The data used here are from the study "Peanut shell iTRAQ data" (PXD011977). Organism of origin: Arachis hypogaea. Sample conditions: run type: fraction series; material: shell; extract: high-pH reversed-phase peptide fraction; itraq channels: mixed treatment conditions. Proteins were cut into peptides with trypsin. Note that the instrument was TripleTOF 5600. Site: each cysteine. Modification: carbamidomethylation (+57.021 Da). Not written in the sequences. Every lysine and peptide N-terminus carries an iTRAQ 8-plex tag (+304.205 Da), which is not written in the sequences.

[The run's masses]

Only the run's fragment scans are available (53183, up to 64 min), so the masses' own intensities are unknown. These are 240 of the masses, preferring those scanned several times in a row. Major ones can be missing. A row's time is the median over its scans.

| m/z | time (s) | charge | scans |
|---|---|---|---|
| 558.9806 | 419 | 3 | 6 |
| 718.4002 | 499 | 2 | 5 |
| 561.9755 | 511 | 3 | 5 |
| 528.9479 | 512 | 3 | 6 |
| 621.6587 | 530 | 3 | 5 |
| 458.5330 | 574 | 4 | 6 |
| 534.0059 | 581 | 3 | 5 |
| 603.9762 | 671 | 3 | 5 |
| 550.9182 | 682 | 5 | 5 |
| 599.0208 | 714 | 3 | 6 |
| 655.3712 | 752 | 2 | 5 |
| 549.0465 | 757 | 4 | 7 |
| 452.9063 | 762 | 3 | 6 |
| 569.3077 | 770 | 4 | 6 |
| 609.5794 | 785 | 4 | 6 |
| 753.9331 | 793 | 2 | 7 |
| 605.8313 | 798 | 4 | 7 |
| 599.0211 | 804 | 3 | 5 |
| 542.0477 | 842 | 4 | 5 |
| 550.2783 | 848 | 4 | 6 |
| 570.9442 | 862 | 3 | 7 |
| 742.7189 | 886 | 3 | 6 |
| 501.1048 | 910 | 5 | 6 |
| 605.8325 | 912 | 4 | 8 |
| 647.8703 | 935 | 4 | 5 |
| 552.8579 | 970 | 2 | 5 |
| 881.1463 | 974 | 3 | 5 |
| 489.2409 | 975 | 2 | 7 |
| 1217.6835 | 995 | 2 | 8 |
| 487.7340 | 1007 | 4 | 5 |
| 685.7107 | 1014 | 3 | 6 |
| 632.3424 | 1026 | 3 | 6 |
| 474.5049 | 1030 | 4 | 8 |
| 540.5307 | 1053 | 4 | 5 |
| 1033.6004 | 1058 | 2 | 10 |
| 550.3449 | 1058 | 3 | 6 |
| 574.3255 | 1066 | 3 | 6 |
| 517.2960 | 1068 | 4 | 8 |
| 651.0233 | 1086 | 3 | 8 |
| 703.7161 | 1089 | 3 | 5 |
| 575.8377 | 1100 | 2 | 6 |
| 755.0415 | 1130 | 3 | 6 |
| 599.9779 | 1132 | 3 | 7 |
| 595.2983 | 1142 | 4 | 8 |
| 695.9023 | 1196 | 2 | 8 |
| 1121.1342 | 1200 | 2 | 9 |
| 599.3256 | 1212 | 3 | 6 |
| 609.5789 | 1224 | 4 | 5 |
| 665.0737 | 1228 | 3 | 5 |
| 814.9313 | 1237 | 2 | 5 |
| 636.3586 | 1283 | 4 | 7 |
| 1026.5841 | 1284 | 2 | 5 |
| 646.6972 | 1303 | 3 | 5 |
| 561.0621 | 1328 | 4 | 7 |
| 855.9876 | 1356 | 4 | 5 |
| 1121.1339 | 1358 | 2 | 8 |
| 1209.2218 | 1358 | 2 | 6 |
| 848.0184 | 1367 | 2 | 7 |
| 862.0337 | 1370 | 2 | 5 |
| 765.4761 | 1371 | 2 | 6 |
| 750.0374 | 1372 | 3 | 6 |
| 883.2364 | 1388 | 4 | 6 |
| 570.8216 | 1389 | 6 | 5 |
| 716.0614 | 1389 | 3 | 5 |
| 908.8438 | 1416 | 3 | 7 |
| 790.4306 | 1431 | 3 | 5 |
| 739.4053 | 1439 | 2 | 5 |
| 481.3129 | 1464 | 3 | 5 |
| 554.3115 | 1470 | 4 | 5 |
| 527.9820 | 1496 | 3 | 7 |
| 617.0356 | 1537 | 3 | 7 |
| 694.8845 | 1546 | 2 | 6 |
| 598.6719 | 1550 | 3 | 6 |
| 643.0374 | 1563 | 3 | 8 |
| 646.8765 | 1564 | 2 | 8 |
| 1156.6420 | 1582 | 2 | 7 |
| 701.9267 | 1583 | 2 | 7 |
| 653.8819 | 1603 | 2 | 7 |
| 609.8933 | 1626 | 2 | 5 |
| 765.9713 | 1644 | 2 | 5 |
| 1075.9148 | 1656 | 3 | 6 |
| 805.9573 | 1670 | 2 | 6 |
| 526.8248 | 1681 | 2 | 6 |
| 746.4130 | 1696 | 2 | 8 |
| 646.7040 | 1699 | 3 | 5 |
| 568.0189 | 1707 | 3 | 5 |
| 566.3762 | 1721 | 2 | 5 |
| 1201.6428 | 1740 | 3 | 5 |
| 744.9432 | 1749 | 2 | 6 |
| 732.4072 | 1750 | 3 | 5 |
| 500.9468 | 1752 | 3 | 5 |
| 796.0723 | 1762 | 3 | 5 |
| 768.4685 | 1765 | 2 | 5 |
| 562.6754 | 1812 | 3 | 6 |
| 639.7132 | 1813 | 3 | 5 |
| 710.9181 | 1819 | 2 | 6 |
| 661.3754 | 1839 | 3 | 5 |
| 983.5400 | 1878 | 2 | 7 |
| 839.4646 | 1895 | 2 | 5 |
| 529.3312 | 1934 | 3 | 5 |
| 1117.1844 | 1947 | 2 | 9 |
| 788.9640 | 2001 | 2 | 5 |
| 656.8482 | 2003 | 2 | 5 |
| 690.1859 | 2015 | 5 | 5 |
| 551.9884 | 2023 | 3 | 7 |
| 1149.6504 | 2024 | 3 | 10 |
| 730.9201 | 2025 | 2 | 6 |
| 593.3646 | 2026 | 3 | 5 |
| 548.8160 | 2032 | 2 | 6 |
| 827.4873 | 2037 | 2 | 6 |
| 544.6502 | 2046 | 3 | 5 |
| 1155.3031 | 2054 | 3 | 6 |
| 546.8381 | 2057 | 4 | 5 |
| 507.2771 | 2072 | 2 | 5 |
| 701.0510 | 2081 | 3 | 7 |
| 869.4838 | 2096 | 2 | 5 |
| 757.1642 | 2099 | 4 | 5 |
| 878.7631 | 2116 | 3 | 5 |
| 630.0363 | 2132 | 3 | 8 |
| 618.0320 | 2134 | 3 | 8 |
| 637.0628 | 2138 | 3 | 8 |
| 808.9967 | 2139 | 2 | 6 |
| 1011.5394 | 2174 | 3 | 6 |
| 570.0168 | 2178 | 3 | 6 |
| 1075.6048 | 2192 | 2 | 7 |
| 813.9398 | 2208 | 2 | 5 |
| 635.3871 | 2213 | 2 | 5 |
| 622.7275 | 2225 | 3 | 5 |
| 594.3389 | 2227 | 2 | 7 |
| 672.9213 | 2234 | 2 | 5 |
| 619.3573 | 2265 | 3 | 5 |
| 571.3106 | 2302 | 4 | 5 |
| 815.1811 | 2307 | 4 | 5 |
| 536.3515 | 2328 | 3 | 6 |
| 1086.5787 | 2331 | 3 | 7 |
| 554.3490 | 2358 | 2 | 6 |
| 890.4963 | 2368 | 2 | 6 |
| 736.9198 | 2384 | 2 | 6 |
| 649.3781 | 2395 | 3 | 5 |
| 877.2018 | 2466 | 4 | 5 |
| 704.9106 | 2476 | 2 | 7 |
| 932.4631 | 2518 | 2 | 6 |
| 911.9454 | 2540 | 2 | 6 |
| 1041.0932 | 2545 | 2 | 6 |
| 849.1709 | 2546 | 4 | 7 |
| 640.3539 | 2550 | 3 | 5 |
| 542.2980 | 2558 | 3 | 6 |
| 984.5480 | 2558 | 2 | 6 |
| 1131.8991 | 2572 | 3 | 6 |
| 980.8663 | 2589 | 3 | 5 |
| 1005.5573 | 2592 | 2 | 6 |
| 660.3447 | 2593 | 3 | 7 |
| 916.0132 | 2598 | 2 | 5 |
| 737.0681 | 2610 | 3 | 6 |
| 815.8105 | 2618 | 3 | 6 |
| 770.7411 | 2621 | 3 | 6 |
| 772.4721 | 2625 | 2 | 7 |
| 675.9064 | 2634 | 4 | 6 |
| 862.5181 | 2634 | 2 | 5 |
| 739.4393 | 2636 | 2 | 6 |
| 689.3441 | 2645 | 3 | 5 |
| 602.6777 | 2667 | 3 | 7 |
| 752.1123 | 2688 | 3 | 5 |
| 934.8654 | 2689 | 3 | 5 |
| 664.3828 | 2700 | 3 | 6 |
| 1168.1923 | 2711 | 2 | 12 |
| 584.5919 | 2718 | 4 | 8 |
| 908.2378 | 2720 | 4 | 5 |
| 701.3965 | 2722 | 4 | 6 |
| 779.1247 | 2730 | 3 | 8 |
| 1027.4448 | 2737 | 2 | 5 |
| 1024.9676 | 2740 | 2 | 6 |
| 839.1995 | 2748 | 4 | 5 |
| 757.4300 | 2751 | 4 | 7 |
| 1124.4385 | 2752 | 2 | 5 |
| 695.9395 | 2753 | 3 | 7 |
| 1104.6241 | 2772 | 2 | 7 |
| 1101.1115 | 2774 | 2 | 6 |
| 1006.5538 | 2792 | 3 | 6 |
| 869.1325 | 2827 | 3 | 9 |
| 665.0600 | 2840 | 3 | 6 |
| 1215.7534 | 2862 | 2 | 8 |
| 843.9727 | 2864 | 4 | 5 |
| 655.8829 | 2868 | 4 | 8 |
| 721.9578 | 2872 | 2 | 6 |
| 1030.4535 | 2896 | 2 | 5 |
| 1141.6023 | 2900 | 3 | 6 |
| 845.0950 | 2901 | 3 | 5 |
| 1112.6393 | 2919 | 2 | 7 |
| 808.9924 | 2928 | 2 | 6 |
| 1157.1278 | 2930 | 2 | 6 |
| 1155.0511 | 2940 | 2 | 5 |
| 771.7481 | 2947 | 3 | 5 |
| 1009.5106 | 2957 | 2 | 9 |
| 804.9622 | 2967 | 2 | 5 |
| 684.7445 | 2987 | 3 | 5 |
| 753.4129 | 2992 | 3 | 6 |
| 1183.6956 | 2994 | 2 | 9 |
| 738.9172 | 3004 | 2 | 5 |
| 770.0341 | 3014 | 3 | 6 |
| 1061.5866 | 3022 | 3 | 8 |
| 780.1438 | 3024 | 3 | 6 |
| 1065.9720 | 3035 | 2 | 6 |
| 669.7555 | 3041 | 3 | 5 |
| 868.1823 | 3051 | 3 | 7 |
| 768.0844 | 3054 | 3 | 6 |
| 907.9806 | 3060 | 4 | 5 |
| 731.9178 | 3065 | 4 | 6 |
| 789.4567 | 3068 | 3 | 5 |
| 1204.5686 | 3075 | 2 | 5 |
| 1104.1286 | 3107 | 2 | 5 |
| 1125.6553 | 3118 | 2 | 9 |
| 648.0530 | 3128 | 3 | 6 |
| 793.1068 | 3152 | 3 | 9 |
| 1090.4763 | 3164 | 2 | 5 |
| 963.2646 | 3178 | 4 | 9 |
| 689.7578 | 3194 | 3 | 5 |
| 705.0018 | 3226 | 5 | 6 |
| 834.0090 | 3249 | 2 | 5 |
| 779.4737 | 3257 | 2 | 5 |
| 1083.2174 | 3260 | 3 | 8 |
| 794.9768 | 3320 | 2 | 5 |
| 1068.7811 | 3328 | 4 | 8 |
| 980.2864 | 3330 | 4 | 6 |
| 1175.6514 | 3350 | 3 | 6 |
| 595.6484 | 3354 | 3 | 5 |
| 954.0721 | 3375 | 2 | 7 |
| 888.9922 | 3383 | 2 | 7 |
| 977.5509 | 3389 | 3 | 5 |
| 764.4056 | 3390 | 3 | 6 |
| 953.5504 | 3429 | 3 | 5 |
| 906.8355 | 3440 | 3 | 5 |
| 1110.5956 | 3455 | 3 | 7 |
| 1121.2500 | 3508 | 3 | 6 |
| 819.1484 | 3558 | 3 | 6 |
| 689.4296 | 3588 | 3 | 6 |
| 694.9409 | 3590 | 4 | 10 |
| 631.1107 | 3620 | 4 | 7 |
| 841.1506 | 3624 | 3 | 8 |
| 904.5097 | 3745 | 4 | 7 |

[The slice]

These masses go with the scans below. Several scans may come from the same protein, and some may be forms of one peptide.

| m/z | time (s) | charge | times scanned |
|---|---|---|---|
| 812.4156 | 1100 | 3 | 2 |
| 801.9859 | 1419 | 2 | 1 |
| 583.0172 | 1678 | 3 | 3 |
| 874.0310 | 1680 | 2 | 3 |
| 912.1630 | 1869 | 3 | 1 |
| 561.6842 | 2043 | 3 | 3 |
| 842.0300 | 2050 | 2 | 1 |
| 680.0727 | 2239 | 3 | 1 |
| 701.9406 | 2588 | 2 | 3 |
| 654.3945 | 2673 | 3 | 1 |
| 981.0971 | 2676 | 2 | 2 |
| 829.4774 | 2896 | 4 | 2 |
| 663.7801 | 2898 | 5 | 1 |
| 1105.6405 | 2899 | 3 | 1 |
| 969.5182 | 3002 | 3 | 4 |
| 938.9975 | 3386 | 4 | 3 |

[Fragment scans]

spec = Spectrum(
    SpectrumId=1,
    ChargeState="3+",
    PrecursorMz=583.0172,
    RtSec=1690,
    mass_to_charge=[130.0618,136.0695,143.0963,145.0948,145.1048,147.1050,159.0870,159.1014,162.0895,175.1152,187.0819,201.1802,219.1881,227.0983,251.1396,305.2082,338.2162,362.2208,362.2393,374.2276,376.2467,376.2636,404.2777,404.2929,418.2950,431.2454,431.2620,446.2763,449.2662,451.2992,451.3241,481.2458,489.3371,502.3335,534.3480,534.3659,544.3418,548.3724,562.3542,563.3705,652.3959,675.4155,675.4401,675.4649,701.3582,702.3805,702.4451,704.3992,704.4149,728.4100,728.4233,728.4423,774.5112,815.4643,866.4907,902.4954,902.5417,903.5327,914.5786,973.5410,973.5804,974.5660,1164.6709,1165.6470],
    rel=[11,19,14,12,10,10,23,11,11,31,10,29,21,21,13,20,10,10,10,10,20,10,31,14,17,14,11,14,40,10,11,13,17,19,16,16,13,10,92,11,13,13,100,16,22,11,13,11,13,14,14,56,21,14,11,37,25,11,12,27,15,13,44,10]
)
Likeliest peptide: GSILVASSPEILTR
Confidence: near certain
Protein: anthranilate synthase (Ahy_B09g099660, A0A444XUC6)
Annotated peaks:
502.3335: y4
728.4233: y6
815.4643: y7
902.4954: y8
973.5410: y9
362.2393: b1
449.2662: b2
562.3542: b3
675.4401: b4
774.5112: b5
431.2620: b2-18
544.3418: b3-18
914.5786: b7-18
534.3480: a3

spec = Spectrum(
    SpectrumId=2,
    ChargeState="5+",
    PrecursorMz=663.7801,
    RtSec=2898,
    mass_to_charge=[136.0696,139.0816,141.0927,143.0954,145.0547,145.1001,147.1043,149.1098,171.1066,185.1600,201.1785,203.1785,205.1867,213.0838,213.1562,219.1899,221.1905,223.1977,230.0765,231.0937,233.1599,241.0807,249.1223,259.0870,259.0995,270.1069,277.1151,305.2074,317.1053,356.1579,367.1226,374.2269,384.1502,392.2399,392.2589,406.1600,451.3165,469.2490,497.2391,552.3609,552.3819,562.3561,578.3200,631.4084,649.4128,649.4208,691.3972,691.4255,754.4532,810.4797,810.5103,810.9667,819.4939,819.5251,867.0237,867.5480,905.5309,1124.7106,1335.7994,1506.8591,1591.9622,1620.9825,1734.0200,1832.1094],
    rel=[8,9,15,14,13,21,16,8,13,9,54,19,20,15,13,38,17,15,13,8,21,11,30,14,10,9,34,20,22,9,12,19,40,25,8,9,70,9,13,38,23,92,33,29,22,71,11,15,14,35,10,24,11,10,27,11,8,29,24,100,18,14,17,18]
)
Likeliest peptide: SWLKPDGNILVLFEESGGDPTK
Confidence: near certain
Protein: Beta-galactosidase (Ahy_A08g039298, A0A445BVV8)
Annotated peaks:
451.3165: y1
552.3609: y2
649.4208: y3
392.2399: b1
578.3200: b2
691.3972: b3
562.3561: b4^2+
1335.7994: b6
1506.8591: b8
810.4797: b9^2+
867.0237: b10^2+
1832.1094: b11
631.4084: y3-18
230.0765: int. GGD
270.1069: int. PDG
384.1502: int. PDGN
406.1600: int. FEE
497.2391: int. PDGNI

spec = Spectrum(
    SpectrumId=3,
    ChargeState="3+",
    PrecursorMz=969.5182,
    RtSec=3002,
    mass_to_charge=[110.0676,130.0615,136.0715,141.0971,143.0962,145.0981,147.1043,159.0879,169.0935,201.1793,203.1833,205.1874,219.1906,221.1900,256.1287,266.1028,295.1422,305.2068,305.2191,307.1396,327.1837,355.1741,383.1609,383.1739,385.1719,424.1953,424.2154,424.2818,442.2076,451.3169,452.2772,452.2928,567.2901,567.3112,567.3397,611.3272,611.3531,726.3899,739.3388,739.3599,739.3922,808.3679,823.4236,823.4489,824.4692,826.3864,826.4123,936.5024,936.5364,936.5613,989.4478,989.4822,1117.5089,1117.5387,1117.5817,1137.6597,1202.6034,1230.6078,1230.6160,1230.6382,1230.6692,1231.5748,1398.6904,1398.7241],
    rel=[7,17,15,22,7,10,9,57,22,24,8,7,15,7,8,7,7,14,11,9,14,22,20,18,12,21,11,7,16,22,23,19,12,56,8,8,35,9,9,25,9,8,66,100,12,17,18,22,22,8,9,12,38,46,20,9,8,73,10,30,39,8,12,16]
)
Likeliest peptide: FN[Deamidated]GNSYQLPAWSVSILPDCK selected as M+1
Confidence: toss-up
Protein: Beta-galactosidase (Ahy_A08g039298, A0A445BVV8), if the peptide is right
Annotated peaks:
451.3169: y1
611.3531: y2
726.3899: y3
823.4236: y4
936.5024: y5
452.2772: b1
567.3112: b2
355.1741: y3-17^2+
808.3679: b5-17
424.2818: a1
442.2076: int. PAWS

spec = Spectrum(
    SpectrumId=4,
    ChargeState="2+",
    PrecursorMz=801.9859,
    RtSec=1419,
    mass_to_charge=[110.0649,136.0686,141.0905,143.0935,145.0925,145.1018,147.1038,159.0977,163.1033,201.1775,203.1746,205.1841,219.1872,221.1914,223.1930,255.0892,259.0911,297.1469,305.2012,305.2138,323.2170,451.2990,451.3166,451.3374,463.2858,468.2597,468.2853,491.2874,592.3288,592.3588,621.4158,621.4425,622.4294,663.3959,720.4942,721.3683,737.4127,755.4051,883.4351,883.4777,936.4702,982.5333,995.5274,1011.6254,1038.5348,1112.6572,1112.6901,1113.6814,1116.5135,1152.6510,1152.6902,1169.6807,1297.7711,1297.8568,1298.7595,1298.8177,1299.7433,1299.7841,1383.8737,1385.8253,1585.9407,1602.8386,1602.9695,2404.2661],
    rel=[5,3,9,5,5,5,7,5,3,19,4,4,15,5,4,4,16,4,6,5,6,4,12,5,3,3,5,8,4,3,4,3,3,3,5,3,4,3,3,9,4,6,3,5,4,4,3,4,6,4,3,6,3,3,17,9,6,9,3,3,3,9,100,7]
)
Likeliest peptide: WTYQVGLK
Confidence: very likely
Protein: Beta-galactosidase (Ahy_A08g039298, A0A445BVV8)
Annotated peaks:
451.3166: y1
621.4158: y3
720.4942: y4
1011.6254: y6
1112.6572: y7
491.2874: b1
592.3288: b2
755.4051: b3
883.4777: b4
982.5333: b5
1152.6510: b7
305.2138: whole tag

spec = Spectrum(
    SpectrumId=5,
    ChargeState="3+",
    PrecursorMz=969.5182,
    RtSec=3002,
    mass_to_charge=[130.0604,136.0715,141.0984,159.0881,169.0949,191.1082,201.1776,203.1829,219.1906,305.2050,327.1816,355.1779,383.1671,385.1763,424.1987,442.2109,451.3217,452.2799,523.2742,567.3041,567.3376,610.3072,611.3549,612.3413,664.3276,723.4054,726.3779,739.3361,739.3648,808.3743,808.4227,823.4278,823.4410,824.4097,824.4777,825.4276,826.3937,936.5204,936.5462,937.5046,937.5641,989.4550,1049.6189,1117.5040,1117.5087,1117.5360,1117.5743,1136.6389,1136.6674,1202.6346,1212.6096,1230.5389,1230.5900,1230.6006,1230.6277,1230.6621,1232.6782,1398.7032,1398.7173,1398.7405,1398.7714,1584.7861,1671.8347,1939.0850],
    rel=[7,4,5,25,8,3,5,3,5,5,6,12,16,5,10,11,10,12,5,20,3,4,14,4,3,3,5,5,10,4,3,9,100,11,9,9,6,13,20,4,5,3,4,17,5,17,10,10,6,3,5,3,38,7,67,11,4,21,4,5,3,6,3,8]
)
Likeliest peptide: FN[Deamidated]GNSYQLPAWSVSILPDCK selected as M+1
Confidence: very likely
Protein: Beta-galactosidase (Ahy_A08g039298, A0A445BVV8)
Annotated peaks:
451.3217: y1
611.3549: y2
726.3779: y3
823.4278: y4
936.5204: y5
1049.6189: y6
1136.6389: y7
452.2799: b1
567.3041: b2
355.1779: y3-17^2+
808.3743: b5-17
1212.6096: b8-17

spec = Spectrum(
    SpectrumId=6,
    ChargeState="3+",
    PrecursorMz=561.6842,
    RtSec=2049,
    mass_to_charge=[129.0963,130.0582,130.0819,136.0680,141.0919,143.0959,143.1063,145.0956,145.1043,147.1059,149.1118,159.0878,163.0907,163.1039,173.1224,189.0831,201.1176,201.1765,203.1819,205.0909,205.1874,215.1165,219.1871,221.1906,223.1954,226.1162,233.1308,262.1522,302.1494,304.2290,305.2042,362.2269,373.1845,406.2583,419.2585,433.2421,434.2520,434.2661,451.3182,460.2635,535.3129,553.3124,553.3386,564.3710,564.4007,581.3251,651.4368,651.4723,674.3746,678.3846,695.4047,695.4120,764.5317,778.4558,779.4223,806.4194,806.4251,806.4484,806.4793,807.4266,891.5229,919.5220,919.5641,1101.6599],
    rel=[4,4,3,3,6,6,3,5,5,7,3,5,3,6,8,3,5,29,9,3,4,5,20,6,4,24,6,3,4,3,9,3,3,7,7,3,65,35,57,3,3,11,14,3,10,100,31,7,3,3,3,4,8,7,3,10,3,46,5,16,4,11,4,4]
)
Likeliest peptide: EFPQLLSIK
Confidence: near certain
Protein: RmlD-like substrate binding domain-containing protein (Ahy_B05g079164, A0A444Z945)
Annotated peaks:
451.3182: y1
564.4007: y2
651.4368: y3
764.5317: y4
434.2520: b1
581.3251: b2
678.3846: b3
806.4251: b4
919.5220: b5
406.2583: a1
553.3386: a2
891.5229: a5

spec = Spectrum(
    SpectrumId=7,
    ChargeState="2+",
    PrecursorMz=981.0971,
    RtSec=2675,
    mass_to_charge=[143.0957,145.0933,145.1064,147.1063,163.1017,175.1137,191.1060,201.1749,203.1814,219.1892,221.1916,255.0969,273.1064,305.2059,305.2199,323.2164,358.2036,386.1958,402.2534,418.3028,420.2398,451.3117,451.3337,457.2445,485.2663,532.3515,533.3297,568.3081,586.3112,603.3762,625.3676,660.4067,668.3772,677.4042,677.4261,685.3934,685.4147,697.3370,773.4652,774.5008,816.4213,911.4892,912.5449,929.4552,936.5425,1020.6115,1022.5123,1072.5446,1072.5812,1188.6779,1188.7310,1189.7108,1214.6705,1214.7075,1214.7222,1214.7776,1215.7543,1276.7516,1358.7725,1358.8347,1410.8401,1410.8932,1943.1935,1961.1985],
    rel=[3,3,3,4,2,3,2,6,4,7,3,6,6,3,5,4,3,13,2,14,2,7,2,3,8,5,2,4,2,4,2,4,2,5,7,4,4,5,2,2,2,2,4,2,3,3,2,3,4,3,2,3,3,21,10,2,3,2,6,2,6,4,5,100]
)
Likeliest peptide: INAGIYLLNPSVLNR
Confidence: very likely
Protein: mannose-1-phosphate guanylyltransferase (Ahy_A03g011404, A0A445DQQ8)
Annotated peaks:
402.2534: y3
685.3934: y6
1188.6779: y10
1358.7725: y12
418.3028: b1
603.3762: b3
660.4067: b4
936.5425: b6
1276.7516: b9
668.3772: y6-17

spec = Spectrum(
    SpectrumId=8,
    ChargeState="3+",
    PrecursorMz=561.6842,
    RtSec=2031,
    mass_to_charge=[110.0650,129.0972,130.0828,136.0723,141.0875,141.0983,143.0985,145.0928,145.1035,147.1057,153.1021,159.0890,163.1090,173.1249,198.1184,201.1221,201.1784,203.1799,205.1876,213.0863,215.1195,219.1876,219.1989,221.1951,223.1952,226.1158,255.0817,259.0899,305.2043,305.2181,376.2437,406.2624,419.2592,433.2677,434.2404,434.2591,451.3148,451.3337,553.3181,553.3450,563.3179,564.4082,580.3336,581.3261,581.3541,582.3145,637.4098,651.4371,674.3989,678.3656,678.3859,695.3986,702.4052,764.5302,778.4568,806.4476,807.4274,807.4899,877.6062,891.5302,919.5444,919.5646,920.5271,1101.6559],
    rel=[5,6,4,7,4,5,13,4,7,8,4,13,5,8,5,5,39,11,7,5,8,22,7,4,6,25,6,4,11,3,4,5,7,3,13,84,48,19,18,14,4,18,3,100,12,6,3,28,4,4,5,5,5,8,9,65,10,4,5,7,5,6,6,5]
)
The same precursor as scan 6 and at about the same time. Recurring here: that scan's b1, b2, b3, y1, y2, y3 and y4.
Likeliest peptide: EFPQLLSIK
Confidence: near certain
Protein: RmlD-like substrate binding domain-containing protein (Ahy_B05g079164, A0A444Z945)
Annotated peaks:
451.3148: y1
564.4082: y2
651.4371: y3
764.5302: y4
877.6062: y5
434.2591: b1
581.3261: b2
678.3859: b3
806.4476: b4
919.5444: b5
563.3179: b2-18
1101.6559: b7-18
406.2624: a1
553.3181: a2
891.5302: a5
305.2181: whole tag

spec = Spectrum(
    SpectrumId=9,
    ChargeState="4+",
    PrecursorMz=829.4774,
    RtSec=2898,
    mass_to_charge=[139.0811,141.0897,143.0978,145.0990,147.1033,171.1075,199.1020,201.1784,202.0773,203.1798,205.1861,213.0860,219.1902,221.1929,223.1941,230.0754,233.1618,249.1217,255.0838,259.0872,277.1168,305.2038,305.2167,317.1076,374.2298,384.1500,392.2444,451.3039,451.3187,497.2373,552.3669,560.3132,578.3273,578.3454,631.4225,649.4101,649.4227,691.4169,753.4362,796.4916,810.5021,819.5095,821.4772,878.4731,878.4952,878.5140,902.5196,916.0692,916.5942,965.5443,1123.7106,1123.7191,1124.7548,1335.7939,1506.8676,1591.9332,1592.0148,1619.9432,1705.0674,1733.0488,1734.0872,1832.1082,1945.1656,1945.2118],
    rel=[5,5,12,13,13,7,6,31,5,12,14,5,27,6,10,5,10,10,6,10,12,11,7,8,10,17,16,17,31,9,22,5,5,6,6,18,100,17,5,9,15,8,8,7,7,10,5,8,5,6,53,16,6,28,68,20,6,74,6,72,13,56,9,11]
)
The same neutral mass as scan 2, at another charge and at about the same time. The peaks in common include scan 2's b1, b2, b6, b8, b11, y1, y2 and y3.
Likeliest peptide: SWLKPDGNILVLFEESGGDPTK
Confidence: near certain
Protein: Beta-galactosidase (Ahy_A08g039298, A0A445BVV8)
Annotated peaks:
451.3187: y1
552.3669: y2
649.4227: y3
821.4772: y5
878.4952: y6
965.5443: y7
392.2444: b1
578.3273: b2
691.4169: b3
1123.7106: b4
1335.7939: b6
1506.8676: b8
1619.9432: b9
1733.0488: b10
1832.1082: b11
1945.1656: b12
631.4225: y3-18
560.3132: b2-18
213.0860: int. PD
497.2373: int. PDGNI
305.2167: whole tag

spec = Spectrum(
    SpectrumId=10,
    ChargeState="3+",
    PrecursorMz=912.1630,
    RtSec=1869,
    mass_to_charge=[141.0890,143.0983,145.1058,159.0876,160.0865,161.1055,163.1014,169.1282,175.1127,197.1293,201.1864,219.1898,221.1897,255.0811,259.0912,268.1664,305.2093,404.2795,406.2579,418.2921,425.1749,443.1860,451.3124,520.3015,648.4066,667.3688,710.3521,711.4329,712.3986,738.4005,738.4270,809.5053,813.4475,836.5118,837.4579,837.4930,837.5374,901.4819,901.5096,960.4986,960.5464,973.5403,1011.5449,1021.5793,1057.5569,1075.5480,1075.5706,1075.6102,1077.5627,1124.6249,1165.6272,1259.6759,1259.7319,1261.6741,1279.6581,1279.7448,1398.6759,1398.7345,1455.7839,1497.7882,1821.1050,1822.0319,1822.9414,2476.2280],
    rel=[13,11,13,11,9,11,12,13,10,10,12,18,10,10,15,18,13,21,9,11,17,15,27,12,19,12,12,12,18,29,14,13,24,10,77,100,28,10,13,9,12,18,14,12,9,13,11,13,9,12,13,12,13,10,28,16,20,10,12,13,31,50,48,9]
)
Likeliest peptide: TNFAVPSGSNPVAIDFTGM[Oxidation]GK
Confidence: near certain
Protein: Beta-galactosidase (Ahy_A08g039298, A0A445BVV8)
Annotated peaks:
451.3124: y1
712.3986: y4
813.4475: y5
960.4986: y6
1075.5480: y7
1259.6759: y9
1455.7839: y11
406.2579: b1
520.3015: b2
667.3688: b3
738.4005: b4
837.4930: b5
1021.5793: b7
1165.6272: b9
1279.6581: b10
1011.5449: y7-64
1124.6249: y8-64
268.1664: int. AVP
443.1860: int. PSGSN

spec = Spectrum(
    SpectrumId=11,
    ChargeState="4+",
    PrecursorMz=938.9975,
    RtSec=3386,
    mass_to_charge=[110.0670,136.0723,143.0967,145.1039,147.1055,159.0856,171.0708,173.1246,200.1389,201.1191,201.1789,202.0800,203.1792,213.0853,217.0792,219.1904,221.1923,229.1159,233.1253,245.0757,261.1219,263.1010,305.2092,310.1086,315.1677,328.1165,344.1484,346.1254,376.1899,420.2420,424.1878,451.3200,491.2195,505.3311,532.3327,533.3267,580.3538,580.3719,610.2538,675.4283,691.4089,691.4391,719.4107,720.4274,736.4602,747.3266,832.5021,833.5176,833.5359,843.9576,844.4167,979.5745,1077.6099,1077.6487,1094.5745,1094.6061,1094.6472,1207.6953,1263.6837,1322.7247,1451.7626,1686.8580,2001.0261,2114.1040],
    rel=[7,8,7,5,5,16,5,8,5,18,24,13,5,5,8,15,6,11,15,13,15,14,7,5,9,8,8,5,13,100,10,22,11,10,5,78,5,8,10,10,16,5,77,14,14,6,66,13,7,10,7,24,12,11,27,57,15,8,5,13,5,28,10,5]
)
Likeliest peptide: DIWIFDIDETSLSNLPYYADHGFGVEK
Confidence: near certain
Protein: Stem 28 kDa glycoprotein (Ahy_B09g095017, A0A444XCQ6)
Annotated peaks:
451.3200: y1
580.3538: y2
736.4602: y4
1077.6099: y7
1263.6837: y9
1686.8580: y12
2001.0261: y15
2114.1040: y16
420.2420: b1
533.3267: b2
719.4107: b3
832.5021: b4
979.5745: b5
1094.5745: b6
1207.6953: b7
1322.7247: b8
1451.7626: b9
505.3311: a2
691.4089: a3
315.1677: int. LSN
328.1165: int. DET-18
344.1484: int. DID
346.1254: int. DET
376.1899: int. IFD
424.1878: int. PYY
491.2195: int. FDID
610.2538: int. PYYAD

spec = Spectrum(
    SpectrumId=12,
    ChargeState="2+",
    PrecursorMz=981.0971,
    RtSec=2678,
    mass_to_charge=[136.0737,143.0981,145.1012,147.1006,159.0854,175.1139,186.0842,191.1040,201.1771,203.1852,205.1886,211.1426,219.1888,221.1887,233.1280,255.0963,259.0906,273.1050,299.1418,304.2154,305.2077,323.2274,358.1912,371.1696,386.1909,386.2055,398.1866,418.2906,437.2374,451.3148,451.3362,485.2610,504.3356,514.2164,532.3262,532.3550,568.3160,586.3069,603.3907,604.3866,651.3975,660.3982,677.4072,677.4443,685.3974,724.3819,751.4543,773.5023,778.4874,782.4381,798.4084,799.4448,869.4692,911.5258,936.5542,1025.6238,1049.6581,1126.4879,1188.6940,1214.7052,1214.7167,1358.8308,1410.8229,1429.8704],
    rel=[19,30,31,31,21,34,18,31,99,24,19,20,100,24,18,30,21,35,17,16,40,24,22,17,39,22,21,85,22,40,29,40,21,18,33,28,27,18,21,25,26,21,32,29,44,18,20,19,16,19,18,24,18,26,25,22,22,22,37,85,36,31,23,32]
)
The same precursor as scan 7 and at about the same time. The peaks in common include scan 7's b4, b6, y6 and y10.
Likeliest peptide: INAGIYLLNPSVLNR
Confidence: very likely
Protein: mannose-1-phosphate guanylyltransferase (Ahy_A03g011404, A0A445DQQ8)
Annotated peaks:
685.3974: y6
799.4448: y7
1025.6238: y9
1188.6940: y10
418.2906: b1
660.3982: b4
936.5542: b6
504.3356: a2
136.0737: Imm-Y

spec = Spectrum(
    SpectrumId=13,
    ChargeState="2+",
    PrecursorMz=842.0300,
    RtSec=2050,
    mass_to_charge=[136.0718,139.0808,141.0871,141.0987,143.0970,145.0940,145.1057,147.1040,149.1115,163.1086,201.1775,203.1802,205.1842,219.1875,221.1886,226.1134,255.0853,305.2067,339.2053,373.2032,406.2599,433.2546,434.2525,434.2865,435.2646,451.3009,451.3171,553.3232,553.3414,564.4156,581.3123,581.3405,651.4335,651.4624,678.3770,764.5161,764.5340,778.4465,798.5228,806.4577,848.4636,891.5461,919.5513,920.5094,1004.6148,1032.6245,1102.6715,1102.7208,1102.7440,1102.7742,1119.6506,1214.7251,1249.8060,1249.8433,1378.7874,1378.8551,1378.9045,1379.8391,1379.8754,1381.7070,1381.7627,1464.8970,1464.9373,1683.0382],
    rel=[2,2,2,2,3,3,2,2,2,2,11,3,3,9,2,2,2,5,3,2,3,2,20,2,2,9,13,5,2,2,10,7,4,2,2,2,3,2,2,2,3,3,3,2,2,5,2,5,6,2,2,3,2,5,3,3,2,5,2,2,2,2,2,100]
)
Same neutral mass as scan 6, in a different charge state and at about the same time. Shared peaks include scan 6's b1, b2, b3, y1, y3 and y4.
Likeliest peptide: EFPQLLSIK
Confidence: near certain
Protein: RmlD-like substrate binding domain-containing protein (Ahy_B05g079164, A0A444Z945)
Annotated peaks:
451.3171: y1
651.4335: y3
764.5161: y4
1102.7208: y7
1249.8060: y8
434.2525: b1
581.3123: b2
678.3770: b3
1119.6506: b7
434.2865: y1-17
1214.7251: b8-18
406.2599: a1
553.3232: a2
1683.0382: parent
339.2053: int. PQL

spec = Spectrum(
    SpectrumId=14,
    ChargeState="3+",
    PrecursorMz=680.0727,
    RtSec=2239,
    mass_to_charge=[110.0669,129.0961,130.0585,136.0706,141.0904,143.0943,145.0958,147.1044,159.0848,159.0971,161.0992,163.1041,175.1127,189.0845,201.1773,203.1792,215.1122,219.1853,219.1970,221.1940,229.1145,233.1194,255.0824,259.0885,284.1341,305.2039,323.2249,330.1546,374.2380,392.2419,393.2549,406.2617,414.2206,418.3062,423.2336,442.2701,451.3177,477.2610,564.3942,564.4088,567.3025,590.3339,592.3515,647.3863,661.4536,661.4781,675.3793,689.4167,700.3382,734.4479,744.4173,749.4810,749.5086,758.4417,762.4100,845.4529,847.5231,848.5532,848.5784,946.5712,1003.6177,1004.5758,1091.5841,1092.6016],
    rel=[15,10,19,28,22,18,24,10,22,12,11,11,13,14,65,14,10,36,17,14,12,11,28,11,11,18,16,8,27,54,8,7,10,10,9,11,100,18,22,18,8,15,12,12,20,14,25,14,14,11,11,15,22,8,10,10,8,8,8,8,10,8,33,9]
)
Likeliest peptide: SPWSTIDVVGQIK
Confidence: near certain
Protein: Peptidase S9 prolyl oligopeptidase catalytic domain-containing protein (Ahy_Scaffold9g108577, A0A444WNL5)
Annotated peaks:
451.3177: y1
564.4088: y2
749.4810: y4
848.5532: y5
392.2419: b1
675.3793: b3
762.4100: b4
1091.5841: b7
845.4529: b5-18
647.3863: a3

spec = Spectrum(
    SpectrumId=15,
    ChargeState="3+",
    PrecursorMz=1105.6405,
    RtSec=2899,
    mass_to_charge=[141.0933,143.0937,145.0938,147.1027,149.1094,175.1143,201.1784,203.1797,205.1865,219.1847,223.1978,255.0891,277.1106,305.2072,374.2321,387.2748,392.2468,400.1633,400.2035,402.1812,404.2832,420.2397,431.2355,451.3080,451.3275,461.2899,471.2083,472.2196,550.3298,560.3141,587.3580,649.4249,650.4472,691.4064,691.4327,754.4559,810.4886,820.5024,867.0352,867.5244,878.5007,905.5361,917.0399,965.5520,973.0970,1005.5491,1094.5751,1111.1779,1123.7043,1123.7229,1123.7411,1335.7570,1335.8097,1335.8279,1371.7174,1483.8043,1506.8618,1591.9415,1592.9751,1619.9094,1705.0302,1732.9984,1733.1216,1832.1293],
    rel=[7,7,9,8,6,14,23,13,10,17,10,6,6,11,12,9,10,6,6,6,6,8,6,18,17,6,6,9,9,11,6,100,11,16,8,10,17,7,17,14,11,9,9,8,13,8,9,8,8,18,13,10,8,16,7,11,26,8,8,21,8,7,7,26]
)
Same neutral mass as scan 9, in a different charge state and at about the same time. The peaks in common include scan 9's b4, b6, b8, b9, b11, y1, y3 and y6.
Likeliest peptide: SWLKPDGNILVLFEESGGDPTK
Confidence: near certain
Protein: Beta-galactosidase (Ahy_A08g039298, A0A445BVV8)
Annotated peaks:
451.3275: y1
649.4249: y3
878.5007: y6
1094.5751: y8
392.2468: b1
691.4064: b3
1123.7043: b4
1335.8097: b6
1506.8618: b8
1619.9094: b9
810.4886: b9^2+
1732.9984: b10
867.0352: b10^2+
1832.1293: b11
973.0970: b12^2+
431.2355: y6-17^2+
560.3141: b2-18
550.3298: a2
1591.9415: a9
1705.0302: a10

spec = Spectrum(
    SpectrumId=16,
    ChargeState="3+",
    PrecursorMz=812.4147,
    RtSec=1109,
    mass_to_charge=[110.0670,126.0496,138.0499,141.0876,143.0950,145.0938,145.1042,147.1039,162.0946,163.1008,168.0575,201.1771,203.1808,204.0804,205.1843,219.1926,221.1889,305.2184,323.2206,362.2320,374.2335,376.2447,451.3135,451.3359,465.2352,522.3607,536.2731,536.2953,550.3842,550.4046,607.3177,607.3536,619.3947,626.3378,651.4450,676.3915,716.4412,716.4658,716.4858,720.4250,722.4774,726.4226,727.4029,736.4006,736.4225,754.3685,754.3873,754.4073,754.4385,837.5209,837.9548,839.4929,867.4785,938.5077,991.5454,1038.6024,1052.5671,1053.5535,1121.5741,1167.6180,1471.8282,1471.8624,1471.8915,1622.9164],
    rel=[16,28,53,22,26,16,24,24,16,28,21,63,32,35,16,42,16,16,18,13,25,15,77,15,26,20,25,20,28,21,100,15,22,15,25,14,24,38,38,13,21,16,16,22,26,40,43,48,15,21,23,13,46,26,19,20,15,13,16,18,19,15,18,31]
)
Likeliest peptide: CAAFLANDNDNSDATVK selected as M+1
Confidence: long shot
Could also be: CAAFLANDN[Deamidated]DNSDATVK (long shot); CAAFLANDNDN[Deamidated]SDATVK (long shot); CAAFLAN[Deamidated]DNDNSDATVK (long shot)
The 1 Da shift has two readings: isotope or deamidation.
Protein: Beta-galactosidase (Ahy_A08g039298, A0A445BVV8)
Annotated peaks, taking the likeliest candidate:
451.3135: y1
550.3842: y2
651.4450: y3
722.4774: y4
465.2352: b1
536.2731: b2
607.3177: b3
754.3873: b4
867.4785: b5
938.5077: b6
1052.5671: b7

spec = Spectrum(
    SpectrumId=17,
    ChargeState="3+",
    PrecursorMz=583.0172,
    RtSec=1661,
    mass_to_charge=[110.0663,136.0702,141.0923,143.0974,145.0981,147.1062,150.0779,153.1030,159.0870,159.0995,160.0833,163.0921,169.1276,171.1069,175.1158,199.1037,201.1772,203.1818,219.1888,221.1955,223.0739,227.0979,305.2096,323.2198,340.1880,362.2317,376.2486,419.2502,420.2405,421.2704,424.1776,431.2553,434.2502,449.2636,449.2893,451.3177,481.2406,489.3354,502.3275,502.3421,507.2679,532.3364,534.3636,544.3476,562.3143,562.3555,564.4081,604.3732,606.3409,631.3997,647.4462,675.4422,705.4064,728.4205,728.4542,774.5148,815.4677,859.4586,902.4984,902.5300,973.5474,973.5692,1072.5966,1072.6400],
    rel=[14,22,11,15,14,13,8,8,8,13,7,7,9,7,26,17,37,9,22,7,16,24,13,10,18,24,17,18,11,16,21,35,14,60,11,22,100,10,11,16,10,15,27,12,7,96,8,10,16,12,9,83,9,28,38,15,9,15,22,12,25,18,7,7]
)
Same precursor as scan 1 and at about the same time. The peaks in common include scan 1's b3, b4, b5, y4, y6, y7, y8 and y9.
Likeliest peptide: GSILVASSPEILTR
Confidence: near certain
Protein: anthranilate synthase (Ahy_B09g099660, A0A444XUC6)
Annotated peaks:
175.1158: y1
502.3275: y4
728.4205: y6
815.4677: y7
902.4984: y8
973.5474: y9
1072.5966: y10
362.2317: b1
449.2636: b2
562.3555: b3
675.4422: b4
774.5148: b5
431.2553: b2-18
544.3476: b3-18
421.2704: a2
534.3636: a3
340.1880: int. PEI

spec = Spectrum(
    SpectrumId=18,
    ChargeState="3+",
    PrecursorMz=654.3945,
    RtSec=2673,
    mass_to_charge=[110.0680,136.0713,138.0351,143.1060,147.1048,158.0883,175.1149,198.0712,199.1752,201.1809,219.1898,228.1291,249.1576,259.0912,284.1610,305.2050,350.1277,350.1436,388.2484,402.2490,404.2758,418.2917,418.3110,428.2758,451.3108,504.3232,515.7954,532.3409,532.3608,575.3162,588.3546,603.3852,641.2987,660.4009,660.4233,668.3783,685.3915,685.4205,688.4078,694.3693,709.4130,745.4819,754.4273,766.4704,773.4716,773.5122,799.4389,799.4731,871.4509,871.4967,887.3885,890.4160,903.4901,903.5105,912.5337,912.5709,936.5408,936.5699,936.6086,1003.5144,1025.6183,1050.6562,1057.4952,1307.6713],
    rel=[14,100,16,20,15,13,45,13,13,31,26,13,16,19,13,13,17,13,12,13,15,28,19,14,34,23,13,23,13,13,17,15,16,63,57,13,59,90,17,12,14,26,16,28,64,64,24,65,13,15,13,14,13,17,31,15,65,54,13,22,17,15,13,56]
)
Same neutral mass as scan 7, at another charge and at about the same time. Shared peaks include that scan's b1, b3, b4, b6, y3 and y6.
Likeliest peptide: INAGIYLLNPSVLNR
Confidence: near certain
Protein: mannose-1-phosphate guanylyltransferase (Ahy_A03g011404, A0A445DQQ8)
Annotated peaks:
402.2490: y3
588.3546: y5
685.3915: y6
799.4389: y7
912.5337: y8
1025.6183: y9
418.2917: b1
532.3409: b2
603.3852: b3
660.4009: b4
773.4716: b5
936.5408: b6
668.3783: y6-17
284.1610: int. PSV

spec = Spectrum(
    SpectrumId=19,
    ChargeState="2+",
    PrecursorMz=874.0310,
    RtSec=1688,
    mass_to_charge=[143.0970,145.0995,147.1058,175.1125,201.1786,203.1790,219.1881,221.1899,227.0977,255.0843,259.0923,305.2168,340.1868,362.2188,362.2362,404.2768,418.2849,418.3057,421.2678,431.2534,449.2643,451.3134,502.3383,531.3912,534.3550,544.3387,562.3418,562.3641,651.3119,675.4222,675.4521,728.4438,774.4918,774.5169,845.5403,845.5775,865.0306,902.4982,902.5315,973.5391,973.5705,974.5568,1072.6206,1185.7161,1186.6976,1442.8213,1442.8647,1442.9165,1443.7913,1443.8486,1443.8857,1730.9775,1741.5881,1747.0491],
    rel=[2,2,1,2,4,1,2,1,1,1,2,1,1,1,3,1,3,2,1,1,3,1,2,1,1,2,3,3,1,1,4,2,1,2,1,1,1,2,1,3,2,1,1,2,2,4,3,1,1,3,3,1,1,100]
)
Same neutral mass as scan 1, at another charge and at about the same time. The peaks in common include scan 1's b1, b2, b3, y4, y8 and y9.
Likeliest peptide: GSILVASSPEILTR
Confidence: very likely
Protein: anthranilate synthase (Ahy_B09g099660, A0A444XUC6)
Annotated peaks:
502.3383: y4
728.4438: y6
902.4982: y8
973.5391: y9
1072.6206: y10
362.2362: b1
449.2643: b2
562.3418: b3
675.4222: b4
774.4918: b5
845.5403: b6
431.2534: b2-18
544.3387: b3-18
421.2678: a2
534.3550: a3
305.2168: whole tag

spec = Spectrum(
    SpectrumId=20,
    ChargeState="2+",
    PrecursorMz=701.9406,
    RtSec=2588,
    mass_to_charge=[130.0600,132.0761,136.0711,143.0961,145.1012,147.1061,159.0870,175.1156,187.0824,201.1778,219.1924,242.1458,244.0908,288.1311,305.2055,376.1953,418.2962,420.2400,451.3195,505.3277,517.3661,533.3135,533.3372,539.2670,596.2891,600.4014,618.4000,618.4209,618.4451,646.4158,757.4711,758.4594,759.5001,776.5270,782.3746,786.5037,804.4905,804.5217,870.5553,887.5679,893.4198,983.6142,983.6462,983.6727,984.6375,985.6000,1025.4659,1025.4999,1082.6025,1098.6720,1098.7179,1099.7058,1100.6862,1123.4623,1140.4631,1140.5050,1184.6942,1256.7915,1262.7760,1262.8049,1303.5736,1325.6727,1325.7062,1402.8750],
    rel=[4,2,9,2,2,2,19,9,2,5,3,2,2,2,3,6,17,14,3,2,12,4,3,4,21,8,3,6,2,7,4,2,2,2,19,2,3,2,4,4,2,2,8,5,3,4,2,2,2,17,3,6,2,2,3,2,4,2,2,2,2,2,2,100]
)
Likeliest peptide: DLILQLVER
Confidence: near certain
Protein: Transmembrane protein (Ahy_B07g087629, A0A444YCL1)
Annotated peaks:
175.1156: y1
757.4711: y6
870.5553: y7
983.6142: y8
420.2400: b1
533.3135: b2
646.4158: b3
759.5001: b4
887.5679: b5
1099.7058: b7
505.3277: a2
618.4209: a3
1402.8750: parent

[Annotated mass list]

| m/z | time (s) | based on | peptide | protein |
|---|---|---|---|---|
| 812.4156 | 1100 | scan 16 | CAAFLANDNDNSDATVK selected as M+1 (uncertain) | Beta-galactosidase (A0A445BVV8) |
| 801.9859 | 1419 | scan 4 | WTYQVGLK | Beta-galactosidase (A0A445BVV8) |
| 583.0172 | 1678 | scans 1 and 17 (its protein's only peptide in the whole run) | GSILVASSPEILTR | anthranilate synthase (A0A444XUC6) (rests on one peptide) |
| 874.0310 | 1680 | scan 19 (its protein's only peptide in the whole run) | GSILVASSPEILTR | anthranilate synthase (A0A444XUC6) (rests on one peptide) |
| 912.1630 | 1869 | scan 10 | TNFAVPSGSNPVAIDFTGM[Oxidation]GK | Beta-galactosidase (A0A445BVV8) |
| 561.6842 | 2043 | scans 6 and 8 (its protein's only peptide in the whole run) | EFPQLLSIK | RmlD-like substrate binding domain-containing protein (A0A444Z945) (rests on one peptide) |
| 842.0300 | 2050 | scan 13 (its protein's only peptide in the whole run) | EFPQLLSIK | RmlD-like substrate binding domain-containing protein (A0A444Z945) (rests on one peptide) |
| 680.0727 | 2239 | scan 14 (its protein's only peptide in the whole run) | SPWSTIDVVGQIK | Peptidase S9 prolyl oligopeptidase catalytic domain-containing protein (A0A444WNL5) (rests on one peptide) |
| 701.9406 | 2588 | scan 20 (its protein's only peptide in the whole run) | DLILQLVER | Transmembrane protein (A0A444YCL1) (rests on one peptide) |
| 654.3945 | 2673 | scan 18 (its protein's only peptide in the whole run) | INAGIYLLNPSVLNR | mannose-1-phosphate guanylyltransferase (A0A445DQQ8) (rests on one peptide) |
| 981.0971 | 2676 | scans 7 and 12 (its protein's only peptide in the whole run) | INAGIYLLNPSVLNR | mannose-1-phosphate guanylyltransferase (A0A445DQQ8) (rests on one peptide) |
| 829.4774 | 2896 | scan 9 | SWLKPDGNILVLFEESGGDPTK | Beta-galactosidase (A0A445BVV8) |
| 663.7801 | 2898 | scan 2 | SWLKPDGNILVLFEESGGDPTK | Beta-galactosidase (A0A445BVV8) |
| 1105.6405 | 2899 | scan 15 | SWLKPDGNILVLFEESGGDPTK | Beta-galactosidase (A0A445BVV8) |
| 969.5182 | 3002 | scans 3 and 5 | FN[Deamidated]GNSYQLPAWSVSILPDCK selected as M+1 | Beta-galactosidase (A0A445BVV8) |
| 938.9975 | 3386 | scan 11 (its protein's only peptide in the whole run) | DIWIFDIDETSLSNLPYYADHGFGVEK | Stem 28 kDa glycoprotein (A0A444XCQ6) (rests on one peptide) |

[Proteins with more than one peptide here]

- Scans 2, 4, 5, 9, 10, 15 and 16: 5 peptides of Beta-galactosidase (Ahy_A08g039298, A0A445BVV8). These scans cover residues 388-424, 610-617, 648-668 and 724-745 of its 865 residues. Scan 3 may belong here too.